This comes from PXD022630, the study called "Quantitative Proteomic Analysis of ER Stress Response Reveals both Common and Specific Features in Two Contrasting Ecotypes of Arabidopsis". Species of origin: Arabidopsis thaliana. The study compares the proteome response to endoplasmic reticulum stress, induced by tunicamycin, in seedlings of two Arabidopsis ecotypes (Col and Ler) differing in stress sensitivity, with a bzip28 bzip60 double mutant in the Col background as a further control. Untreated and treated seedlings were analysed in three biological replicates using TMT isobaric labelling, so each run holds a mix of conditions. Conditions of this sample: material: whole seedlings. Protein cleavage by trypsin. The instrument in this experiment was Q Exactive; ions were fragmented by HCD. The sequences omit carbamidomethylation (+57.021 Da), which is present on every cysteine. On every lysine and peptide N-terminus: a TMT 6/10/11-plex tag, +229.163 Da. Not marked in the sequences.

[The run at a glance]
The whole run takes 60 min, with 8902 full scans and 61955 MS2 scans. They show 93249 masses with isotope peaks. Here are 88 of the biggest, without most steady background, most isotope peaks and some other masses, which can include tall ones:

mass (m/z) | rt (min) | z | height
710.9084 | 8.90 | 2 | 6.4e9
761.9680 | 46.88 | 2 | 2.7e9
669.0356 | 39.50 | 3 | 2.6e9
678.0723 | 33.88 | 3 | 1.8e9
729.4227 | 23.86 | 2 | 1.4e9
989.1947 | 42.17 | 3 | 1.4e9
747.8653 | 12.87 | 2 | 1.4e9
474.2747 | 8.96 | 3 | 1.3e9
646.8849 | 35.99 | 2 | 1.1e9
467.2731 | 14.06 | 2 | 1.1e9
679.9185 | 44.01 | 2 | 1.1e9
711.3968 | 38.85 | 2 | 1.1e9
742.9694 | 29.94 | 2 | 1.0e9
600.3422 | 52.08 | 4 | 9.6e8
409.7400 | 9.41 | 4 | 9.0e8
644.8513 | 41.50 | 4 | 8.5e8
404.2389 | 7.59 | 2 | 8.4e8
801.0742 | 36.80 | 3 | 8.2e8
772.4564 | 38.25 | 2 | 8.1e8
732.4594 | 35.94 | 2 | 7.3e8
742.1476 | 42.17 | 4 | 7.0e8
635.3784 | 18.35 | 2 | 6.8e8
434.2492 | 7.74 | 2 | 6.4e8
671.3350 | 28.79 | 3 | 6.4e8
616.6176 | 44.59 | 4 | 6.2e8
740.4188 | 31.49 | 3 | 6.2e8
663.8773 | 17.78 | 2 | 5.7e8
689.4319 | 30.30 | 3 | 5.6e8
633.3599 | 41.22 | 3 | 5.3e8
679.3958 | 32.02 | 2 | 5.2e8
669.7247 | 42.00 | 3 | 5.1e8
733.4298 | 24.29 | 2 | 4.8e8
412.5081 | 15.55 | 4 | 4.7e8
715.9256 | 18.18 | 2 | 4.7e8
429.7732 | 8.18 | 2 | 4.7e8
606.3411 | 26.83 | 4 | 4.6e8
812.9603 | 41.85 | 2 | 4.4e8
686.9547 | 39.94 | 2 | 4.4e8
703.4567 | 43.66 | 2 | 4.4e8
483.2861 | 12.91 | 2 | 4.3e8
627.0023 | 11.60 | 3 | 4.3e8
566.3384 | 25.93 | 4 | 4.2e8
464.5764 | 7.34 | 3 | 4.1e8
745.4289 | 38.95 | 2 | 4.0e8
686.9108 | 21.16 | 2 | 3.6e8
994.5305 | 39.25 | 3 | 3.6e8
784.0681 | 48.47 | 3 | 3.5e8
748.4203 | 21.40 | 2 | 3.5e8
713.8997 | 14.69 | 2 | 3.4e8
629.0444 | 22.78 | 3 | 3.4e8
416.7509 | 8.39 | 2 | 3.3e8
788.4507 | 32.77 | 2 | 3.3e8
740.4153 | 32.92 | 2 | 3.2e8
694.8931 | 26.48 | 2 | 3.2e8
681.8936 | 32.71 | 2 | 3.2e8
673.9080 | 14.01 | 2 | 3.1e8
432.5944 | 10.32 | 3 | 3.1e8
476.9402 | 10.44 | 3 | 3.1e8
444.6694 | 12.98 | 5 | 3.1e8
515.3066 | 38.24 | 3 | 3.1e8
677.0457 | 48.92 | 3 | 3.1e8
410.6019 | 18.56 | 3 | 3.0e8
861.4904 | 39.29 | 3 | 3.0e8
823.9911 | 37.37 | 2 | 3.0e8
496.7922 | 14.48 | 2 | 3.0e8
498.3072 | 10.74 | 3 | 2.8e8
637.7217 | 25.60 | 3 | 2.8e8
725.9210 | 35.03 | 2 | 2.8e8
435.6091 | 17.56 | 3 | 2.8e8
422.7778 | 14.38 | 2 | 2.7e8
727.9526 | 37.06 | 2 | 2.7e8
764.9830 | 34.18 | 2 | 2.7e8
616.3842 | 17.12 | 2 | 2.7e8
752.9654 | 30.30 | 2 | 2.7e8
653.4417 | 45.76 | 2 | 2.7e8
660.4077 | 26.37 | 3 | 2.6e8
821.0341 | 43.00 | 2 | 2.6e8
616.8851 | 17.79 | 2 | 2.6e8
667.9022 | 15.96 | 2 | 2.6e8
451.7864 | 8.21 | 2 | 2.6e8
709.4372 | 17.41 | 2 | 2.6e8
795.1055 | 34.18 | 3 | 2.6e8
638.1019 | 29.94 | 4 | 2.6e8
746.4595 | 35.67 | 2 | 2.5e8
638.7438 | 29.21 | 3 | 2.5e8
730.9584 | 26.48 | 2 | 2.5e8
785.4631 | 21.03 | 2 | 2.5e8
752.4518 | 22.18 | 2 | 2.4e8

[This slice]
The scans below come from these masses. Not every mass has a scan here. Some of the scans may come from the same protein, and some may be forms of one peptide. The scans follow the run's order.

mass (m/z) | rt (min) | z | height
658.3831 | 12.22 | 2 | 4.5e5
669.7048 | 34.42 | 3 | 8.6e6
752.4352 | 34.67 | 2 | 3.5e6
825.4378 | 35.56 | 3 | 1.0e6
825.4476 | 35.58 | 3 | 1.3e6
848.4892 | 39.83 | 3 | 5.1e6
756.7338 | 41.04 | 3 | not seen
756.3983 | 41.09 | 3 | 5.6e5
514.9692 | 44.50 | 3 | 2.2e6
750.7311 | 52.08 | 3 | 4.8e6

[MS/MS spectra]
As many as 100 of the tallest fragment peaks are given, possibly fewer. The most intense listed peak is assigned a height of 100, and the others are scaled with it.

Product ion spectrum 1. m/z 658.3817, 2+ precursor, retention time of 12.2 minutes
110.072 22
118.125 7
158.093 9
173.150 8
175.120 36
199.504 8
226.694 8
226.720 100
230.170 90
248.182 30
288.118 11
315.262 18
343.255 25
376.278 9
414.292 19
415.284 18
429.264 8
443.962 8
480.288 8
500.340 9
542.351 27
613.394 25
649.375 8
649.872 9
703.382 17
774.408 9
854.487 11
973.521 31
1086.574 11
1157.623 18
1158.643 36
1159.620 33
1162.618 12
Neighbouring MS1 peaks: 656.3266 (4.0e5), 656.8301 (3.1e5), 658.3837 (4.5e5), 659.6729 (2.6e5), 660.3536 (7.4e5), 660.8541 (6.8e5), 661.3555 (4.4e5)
Fragment annotation:
- 230.170: intact tag
- 175.120: y_1
- 973.521: y_10
- 542.351: b_3
- 613.394: b_4
- 343.255: b_1
- 414.292: b_2
- 315.262: a_1
- 703.382: y_7
- 854.487: b_7
- 774.408: y_8
- 649.872: parent-NH3²⁺
- 158.093: y_1-NH3
- 649.375: parent-H2O²⁺
Ranking:
  LAQAPSGISSR (0.90)

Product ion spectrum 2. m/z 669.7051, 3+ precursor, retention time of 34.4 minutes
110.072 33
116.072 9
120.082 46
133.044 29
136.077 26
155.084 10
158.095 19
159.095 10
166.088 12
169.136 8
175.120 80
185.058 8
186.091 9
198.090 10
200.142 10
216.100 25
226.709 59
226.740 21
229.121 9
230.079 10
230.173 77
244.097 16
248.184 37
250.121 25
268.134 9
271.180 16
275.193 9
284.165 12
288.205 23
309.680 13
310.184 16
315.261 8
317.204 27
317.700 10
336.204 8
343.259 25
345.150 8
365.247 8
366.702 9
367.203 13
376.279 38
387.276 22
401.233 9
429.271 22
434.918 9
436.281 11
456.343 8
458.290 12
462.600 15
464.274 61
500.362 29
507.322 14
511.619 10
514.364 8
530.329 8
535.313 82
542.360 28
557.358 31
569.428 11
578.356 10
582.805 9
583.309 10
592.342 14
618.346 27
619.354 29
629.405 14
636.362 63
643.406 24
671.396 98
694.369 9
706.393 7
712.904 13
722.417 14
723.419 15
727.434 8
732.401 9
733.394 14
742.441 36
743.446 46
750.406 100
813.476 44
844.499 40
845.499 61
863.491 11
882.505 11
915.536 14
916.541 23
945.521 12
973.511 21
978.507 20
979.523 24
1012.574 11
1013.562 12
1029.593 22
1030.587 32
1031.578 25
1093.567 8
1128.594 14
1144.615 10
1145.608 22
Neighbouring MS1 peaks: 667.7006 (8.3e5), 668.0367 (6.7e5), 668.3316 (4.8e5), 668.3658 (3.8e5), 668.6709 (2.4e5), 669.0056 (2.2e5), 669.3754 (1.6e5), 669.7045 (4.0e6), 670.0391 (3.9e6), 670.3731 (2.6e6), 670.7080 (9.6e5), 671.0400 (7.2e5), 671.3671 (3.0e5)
Fragment annotation:
- 750.406: b_5
- 535.313: b_3
- 175.120: y_1
- 230.173: intact tag
- 636.362: b_4
- 464.274: b_2
- 743.446: y_6
- 120.082: immonium F
- 844.499: y_7
- 500.362: y_4
- 317.204: b_1
- 618.346: b_4-H2O
- 216.100: int. TN
- 979.523: b_7 isotope
- 288.205: y_2
- 1029.593: y_9
- 387.276: y_3
- 978.507: b_7
- 158.095: y_1-NH3
- 271.180: y_2-NH3
- 244.097: int. NE
- 507.322: a_3
- 722.417: a_5
- 629.405: y_5
- 915.536: y_8
- 863.491: b_6
- 436.281: a_2
- 198.090: int. TN-H2O
- 230.079: int. DN
- 1144.615: y_10
- 732.401: b_5-H2O
- 186.091: int. NA
- 229.121: int. LD
- 345.150: int. TNE
Ranking:
  SFATNLDNATNELVIR (0.99)

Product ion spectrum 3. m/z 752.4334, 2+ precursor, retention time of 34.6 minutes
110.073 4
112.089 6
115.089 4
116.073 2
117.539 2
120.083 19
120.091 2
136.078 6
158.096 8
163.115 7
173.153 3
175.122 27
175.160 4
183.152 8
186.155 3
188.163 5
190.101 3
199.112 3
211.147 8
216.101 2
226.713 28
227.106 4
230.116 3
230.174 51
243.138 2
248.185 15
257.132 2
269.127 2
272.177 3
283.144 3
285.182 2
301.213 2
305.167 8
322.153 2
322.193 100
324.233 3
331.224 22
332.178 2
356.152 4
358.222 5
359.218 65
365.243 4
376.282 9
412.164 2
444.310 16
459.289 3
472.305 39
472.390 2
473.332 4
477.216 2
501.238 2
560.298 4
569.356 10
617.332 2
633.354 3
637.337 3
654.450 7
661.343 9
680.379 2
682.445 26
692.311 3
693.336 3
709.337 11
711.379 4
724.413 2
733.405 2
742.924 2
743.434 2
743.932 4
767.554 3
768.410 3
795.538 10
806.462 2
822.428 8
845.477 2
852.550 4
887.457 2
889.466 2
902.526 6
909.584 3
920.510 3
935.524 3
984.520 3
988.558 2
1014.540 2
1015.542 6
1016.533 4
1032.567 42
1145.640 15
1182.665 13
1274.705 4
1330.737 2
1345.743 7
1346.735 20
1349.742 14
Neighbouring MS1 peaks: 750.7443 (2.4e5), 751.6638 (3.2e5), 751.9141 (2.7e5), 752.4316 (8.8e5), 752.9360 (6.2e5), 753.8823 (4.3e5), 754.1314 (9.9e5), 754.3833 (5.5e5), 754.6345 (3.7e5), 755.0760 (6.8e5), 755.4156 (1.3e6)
Fragment annotation:
- 322.193: y_2
- 359.218: b_1
- 230.174: intact tag
- 1032.567: y_10
- 472.305: b_2
- 175.122: y_1
- 682.445: b_4
- 331.224: a_1
- 120.083: immonium F
- 444.310: a_2
- 1145.640: y_11
- 1182.665: b_10
- 709.337: y_7
- 569.356: b_3
- 795.538: b_5
- 211.147: int. LP
- 183.152: int. LP-CO
- 158.096: y_1-NH3
- 305.167: y_2-NH3
- 822.428: y_8
- 654.450: a_4
- 112.089: immonium R-NH3
- 1015.542: y_10-NH3
- 852.550: b_6
- 743.932: parent-NH3²⁺
- 1016.533: y_10-NH3 isotope
- 935.524: y_9
- 324.233: int. LPI
- 692.311: y_7-NH3
- 909.584: b_7
- 216.101: int. GGT
- 1014.540: y_10-H2O
- 743.434: parent-H2O²⁺
- 477.216: y_4-NH3
Ranking:
  ELPIIGGTGDFR (0.99)

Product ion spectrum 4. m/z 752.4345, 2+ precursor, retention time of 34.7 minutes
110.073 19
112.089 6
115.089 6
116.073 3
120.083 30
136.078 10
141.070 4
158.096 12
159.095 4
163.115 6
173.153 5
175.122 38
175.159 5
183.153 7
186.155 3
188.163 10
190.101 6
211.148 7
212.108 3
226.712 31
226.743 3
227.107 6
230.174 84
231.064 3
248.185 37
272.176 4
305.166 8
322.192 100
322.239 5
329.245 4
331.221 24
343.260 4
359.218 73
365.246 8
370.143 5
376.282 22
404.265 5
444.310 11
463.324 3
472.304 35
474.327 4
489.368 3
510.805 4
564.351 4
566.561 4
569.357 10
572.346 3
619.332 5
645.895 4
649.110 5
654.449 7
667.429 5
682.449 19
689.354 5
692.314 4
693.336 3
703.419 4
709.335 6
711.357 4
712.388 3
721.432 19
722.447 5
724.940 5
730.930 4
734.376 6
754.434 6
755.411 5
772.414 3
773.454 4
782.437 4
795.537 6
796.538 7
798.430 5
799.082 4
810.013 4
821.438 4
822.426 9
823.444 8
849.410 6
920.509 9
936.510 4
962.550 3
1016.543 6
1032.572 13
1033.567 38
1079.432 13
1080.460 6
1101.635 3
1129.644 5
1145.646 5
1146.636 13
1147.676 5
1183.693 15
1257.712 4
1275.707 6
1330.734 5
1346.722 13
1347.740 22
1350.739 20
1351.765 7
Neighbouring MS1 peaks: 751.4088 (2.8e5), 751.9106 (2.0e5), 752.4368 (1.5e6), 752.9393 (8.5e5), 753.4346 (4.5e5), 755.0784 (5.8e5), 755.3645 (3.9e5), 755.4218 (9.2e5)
Same precursor as scan 3 and at about the same time. The peaks in common include that scan's b_4, b_5, y_1, y_2, y_7, y_8, y_10 and y_11.
Fragment annotation:
- 322.192: y_2
- 230.174: intact tag
- 359.218: b_1
- 175.122: y_1
- 472.304: b_2
- 120.083: immonium F
- 331.221: a_1
- 682.449: b_4
- 1032.572: y_10
- 158.096: y_1-NH3
- 444.310: a_2
- 569.357: b_3
- 822.426: y_8
- 305.166: y_2-NH3
- 654.449: a_4
- 795.537: b_5
- 112.089: immonium R-NH3
- 709.335: y_7
- 1145.646: y_11
- 692.314: y_7-NH3
Ranking:
  ELPIIGGTGDFR (0.99)

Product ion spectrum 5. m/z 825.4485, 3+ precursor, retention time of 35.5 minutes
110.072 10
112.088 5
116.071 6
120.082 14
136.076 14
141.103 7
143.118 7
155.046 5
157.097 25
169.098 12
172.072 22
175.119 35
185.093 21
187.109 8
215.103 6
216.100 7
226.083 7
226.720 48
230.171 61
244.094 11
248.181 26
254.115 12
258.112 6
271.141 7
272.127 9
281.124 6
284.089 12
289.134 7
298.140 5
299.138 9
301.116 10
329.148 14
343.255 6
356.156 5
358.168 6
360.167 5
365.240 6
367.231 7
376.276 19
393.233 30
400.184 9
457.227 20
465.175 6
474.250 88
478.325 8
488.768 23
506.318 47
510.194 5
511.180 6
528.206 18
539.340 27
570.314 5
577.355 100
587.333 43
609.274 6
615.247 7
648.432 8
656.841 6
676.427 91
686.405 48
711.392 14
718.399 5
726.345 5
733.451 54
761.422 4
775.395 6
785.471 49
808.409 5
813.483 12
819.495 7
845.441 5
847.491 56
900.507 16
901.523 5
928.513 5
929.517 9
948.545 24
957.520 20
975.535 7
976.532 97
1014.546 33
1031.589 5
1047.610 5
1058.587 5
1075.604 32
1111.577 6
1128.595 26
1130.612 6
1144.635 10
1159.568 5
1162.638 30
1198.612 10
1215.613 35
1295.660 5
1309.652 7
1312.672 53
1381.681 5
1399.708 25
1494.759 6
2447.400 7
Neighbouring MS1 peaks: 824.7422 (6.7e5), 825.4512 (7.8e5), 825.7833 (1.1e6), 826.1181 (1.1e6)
Fragment annotation:
- 577.355: b_3
- 976.532: b_7
- 676.427: b_4
- 474.250: y_4
- 230.171: intact tag
- 847.491: b_6
- 733.451: b_5
- 1312.672: y_13
- 785.471: y_7
- 686.405: y_6
- 506.318: b_2
- 587.333: y_5
- 1215.613: y_12
- 175.119: y_1
- 1014.546: y_10
- 1075.604: b_8
- 393.233: b_1
- 1162.638: b_9
- 1128.595: y_11
- 157.097: int. VG
- 1399.708: y_14
- 948.545: a_7
- 172.072: int. GN
- 185.093: int. SP
- 957.520: y_9
- 457.227: y_4-NH3
- 528.206: int. PSNGGD
- 900.507: y_8
- 329.148: int. GGDV
- 136.076: immonium Y
- 169.098: int. PA
- 254.115: int. SPS-H2O
- 244.094: int. NE
- 301.116: int. GNE
- 1144.635: b_9-H2O
- 299.138: int. PSN
- 400.184: int. VGNE
- 272.127: int. SPS
- 478.325: a_2
- 187.109: int. VS
- 648.432: a_4
- 271.141: int. VGN
- 289.134: y_2-NH3
- 819.495: a_6
- 226.083: int. NE-H2O
- 216.100: int. NE-CO
- 141.103: int. PA-CO
- 1111.577: y_11-NH3
- 656.841: y_13²⁺
- 281.124: int. PSN-H2O
- 215.103: int. DV
- 365.240: a_1
- 901.523: y_8 isotope
- 1381.681: y_14-H2O
- 112.088: immonium R-NH3
- 360.167: y_3-NH3
- 356.156: int. PSNG
- 1295.660: y_13-NH3
- 1047.610: a_8
- 570.314: y_5-NH3
- 1058.587: b_8-NH3
Ranking:
  YIAVGNEVSPSNGGDVVLPAMR (0.99)

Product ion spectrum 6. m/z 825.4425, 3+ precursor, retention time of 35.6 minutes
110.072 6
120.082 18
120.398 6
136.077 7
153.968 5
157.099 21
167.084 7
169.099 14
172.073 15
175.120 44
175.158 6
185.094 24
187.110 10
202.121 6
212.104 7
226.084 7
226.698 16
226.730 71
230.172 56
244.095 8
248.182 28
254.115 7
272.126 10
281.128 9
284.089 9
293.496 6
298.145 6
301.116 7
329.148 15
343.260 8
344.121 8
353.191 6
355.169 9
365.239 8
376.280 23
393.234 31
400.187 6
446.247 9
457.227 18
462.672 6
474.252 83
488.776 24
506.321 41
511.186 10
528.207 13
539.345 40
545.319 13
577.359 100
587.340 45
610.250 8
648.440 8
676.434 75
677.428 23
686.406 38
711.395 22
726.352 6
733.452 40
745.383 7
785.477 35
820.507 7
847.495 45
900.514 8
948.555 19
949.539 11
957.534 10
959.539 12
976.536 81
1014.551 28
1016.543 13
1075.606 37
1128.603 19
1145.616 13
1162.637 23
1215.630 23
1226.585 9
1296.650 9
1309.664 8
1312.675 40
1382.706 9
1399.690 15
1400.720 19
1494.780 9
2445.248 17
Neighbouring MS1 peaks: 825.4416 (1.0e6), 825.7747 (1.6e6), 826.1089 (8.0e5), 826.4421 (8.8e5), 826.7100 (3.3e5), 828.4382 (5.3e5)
Same precursor as scan 5 and at about the same time. Shared peaks include scan 5's y_7, y_8, y_9, y_10, y_11, y_12, y_13 and y_14.
Fragment annotation:
- 577.359: b_3
- 474.252: y_4
- 976.536: b_7
- 676.434: b_4
- 230.172: intact tag
- 587.340: y_5
- 847.495: b_6
- 175.120: y_1
- 506.321: b_2
- 733.452: b_5
- 1312.675: y_13
- 686.406: y_6
- 1075.606: b_8
- 785.477: y_7
- 393.234: b_1
- 1014.551: y_10
- 185.094: int. SP
- 677.428: b_4 isotope
- 1215.630: y_12
- 1162.637: b_9
- 157.099: int. VG
- 1128.603: y_11
- 948.555: a_7
- 457.227: y_4-NH3
- 172.073: int. GN
- 329.148: int. GGDV
- 1399.690: y_14
- 169.099: int. PA
- 1145.616: b_9-NH3
- 528.207: int. PSNGGD
- 272.126: int. SPS
- 957.534: y_9
- 187.110: int. VS
- 648.440: a_4
- 344.121: int. NGGD
- 365.239: a_1
- 900.514: y_8
- 244.095: int. NE
- 167.084: int. SP-H2O
- 301.116: int. GNE
- 136.077: immonium Y
- 226.084: int. NE-H2O
- 254.115: int. SPS-H2O
- 400.187: int. VGNE
Ranking:
  YIAVGNEVSPSNGGDVVLPAMR (0.99)

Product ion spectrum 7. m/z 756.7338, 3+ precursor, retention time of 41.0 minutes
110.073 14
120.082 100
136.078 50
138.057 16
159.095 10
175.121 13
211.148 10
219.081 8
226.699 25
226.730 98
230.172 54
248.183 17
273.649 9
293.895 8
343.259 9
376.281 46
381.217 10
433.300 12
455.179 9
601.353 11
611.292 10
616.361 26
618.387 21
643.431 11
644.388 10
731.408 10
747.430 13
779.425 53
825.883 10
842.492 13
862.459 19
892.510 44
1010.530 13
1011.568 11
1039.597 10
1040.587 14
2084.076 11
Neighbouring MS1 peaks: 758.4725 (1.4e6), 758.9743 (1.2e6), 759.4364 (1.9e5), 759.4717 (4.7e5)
Fragment annotation:
- 120.082: immonium F
- 230.172: intact tag
- 779.425: b_5
- 136.078: immonium Y
- 376.281: y_1
- 892.510: b_6
- 616.361: b_4
- 618.387: y_3
- 862.459: y_5
- 747.430: y_4
- 601.353: y_3-NH3
- 219.081: int. AM[Oxidation]
Ranking:
  GVETYLFAM[Oxidation]FDENQK selected as M+2 (0.99)

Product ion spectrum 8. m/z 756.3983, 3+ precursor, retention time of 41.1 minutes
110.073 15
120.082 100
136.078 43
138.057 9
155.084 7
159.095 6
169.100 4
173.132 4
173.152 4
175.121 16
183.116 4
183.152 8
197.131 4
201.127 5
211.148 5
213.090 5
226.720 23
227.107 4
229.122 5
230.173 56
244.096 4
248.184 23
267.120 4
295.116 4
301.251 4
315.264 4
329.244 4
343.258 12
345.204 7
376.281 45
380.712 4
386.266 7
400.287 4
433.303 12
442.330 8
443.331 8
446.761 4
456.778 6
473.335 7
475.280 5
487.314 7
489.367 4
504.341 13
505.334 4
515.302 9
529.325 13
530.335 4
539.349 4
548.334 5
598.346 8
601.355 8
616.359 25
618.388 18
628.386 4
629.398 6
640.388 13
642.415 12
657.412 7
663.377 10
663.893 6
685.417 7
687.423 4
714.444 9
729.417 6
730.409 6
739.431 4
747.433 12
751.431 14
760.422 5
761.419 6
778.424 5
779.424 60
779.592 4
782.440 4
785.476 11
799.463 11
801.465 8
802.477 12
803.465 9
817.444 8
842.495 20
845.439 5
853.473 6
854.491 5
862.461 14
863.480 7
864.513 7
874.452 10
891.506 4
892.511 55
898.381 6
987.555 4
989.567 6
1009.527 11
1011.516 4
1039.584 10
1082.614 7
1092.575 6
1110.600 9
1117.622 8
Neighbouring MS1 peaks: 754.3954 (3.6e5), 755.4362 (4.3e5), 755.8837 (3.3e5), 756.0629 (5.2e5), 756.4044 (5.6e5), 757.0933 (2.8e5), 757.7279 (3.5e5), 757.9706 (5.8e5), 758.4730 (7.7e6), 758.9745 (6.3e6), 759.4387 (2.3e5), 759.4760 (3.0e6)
Fragment annotation:
- 120.082: immonium F
- 779.424: b_5
- 230.173: intact tag
- 892.511: b_6
- 376.281: y_1
- 136.078: immonium Y
- 616.359: b_4
- 618.388: y_3
- 862.461: y_5
- 751.431: a_5
- 504.341: y_2
- 747.433: y_4
- 1009.527: y_6
- 1039.584: b_7
- 598.346: b_4-H2O
- 601.355: y_3-NH3
- 487.314: a_3
- 864.513: a_6
- 386.266: b_2
- 729.417: y_4-H2O
- 761.419: b_5-H2O
- 730.409: y_4-NH3
- 1092.575: y_7-CH4SO
- 229.122: int. VE
- 845.439: y_5-NH3
- 201.127: int. VE-CO
- 295.116: int. M[Oxidation]F
- 244.096: int. EN
- 267.120: int. M[Oxidation]F-CO
Ranking:
  GVETYLFAM[Oxidation]FDENQK selected as M+1 (0.99)

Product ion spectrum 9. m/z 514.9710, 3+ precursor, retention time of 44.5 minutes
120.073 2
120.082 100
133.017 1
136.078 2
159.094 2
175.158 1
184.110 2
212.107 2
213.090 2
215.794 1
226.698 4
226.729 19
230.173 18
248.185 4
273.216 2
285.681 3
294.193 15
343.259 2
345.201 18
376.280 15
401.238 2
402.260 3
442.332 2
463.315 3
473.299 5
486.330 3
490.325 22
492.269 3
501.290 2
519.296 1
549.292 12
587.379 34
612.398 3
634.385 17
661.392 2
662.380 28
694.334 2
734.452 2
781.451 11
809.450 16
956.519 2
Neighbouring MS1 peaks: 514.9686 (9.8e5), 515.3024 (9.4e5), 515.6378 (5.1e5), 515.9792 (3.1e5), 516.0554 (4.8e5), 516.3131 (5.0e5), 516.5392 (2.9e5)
Fragment annotation:
- 120.082: immonium F
- 587.379: y_3
- 662.380: b_4
- 490.325: y_2
- 345.201: b_1
- 230.173: intact tag
- 634.385: a_4
- 809.450: b_5
- 376.280: y_1
- 294.193: y_3²⁺
- 549.292: b_3
- 781.451: a_5
- 473.299: y_2-NH3
- 285.681: y_3-NH3²⁺
- 492.269: b_2
- 212.107: int. PN
- 956.519: b_6
- 184.110: int. PN-CO
- 734.452: y_4
Ranking:
  N[Deamidated]FGLFFPNK (0.99)

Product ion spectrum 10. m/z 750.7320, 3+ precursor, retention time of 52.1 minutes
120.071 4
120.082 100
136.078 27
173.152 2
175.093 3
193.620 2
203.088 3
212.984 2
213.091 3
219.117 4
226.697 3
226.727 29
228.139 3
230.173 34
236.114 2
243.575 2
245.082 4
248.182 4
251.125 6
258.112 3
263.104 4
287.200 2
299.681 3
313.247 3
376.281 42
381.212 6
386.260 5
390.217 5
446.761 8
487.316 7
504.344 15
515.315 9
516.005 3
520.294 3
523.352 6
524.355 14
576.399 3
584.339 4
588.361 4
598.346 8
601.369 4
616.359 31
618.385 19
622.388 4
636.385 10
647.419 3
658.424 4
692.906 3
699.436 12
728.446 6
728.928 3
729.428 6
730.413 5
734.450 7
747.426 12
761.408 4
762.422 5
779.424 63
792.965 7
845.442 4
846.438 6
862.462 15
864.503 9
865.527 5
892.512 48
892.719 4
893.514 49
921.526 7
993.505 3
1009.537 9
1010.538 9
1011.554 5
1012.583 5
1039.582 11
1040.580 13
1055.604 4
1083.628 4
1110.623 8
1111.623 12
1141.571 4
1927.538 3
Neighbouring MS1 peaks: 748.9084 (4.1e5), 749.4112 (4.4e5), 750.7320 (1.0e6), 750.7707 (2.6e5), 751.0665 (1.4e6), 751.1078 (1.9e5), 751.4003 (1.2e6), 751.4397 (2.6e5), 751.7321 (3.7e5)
Fragment annotation:
- 120.082: immonium F
- 779.424: b_5
- 893.514: b_6 isotope
- 892.512: b_6
- 376.281: y_1
- 230.173: intact tag
- 616.359: b_4
- 136.078: immonium Y
- 618.385: y_3
- 862.462: y_5
- 504.344: y_2
- 1040.580: b_7 isotope
- 747.426: y_4
- 1039.582: b_7
- 515.315: b_3
- 1010.538: y_6 isotope
- 1009.537: y_6
- 1110.623: b_8
- 598.346: b_4-H2O
- 487.316: a_3
- 729.428: y_4-H2O
- 1011.554: y_6 2nd isotope
- 730.413: y_4-NH3
- 386.260: b_2
- 219.117: int. FA
- 588.361: a_4
- 601.369: y_3-NH3
- 263.104: int. FD
- 761.408: b_5-H2O
- 245.082: int. DE
- 845.442: y_5-NH3
- 175.093: int. AM-CO
- 203.088: int. AM
- 287.200: b_1
Ranking:
  GVETYLFAMFDENQK (0.99)

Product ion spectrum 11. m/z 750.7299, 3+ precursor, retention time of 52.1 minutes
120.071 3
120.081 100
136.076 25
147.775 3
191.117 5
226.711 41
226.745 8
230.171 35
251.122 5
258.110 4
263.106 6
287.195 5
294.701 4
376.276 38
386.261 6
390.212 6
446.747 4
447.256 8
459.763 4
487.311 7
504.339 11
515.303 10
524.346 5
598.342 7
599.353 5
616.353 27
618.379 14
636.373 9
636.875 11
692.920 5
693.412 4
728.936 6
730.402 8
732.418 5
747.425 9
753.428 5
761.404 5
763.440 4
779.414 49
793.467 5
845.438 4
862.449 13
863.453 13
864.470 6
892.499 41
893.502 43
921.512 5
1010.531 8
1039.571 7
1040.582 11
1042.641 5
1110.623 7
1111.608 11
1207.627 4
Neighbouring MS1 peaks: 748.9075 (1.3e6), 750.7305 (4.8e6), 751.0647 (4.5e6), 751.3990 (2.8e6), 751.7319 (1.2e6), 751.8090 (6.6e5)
The same precursor as scan 10 and at about the same time. Shared peaks include scan 10's b_5, b_6, b_7, y_1, y_2, y_3, y_4 and y_5.
Fragment annotation:
- 120.081: immonium F
- 779.414: b_5
- 893.502: b_6 isotope
- 892.499: b_6
- 376.276: y_1
- 230.171: intact tag
- 616.353: b_4
- 136.076: immonium Y
- 618.379: y_3
- 863.453: y_5 isotope
- 862.449: y_5
- 504.339: y_2
- 515.303: b_3
- 747.425: y_4
- 730.402: y_4-NH3
- 1039.571: b_7
- 598.342: b_4-H2O
- 487.311: a_3
- 386.261: b_2
- 263.106: int. FD
- 864.470: y_5 2nd isotope
- 287.195: b_1
- 599.353: b_4-H2O isotope
- 761.404: b_5-H2O
Ranking:
  GVETYLFAMFDENQK (0.99)

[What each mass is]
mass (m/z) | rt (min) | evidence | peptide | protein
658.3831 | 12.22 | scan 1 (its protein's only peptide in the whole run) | LAQAPSGISSR | PRAF1 (rests on one peptide)
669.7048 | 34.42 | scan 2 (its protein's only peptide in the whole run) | SFATNLDNATNELVIR | G6PD1 (rests on one peptide)
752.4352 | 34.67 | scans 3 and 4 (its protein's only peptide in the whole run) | ELPIIGGTGDFR | DIR11 (rests on one peptide)
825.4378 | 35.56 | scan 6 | YIAVGNEVSPSNGGDVVLPAMR | At4g16260
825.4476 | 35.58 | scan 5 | YIAVGNEVSPSNGGDVVLPAMR | At4g16260
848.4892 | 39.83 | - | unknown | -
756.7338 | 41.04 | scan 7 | GVETYLFAM[Oxidation]FDENQK selected as M+2 | At4g16260
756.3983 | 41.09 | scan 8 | GVETYLFAM[Oxidation]FDENQK selected as M+1 | At4g16260
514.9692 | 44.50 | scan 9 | N[Deamidated]FGLFFPNK | At4g16260
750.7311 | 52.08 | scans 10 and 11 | GVETYLFAMFDENQK | At4g16260

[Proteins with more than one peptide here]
- Scans 5, 6, 7, 8, 9, 10 and 11: 3 peptides of Probable glucan endo-1,3-beta-glucosidase At4g16260 (At4g16260, Q8VZJ2). These scans cover residues 110-131, 297-311 and 318-326 of its 344 residues.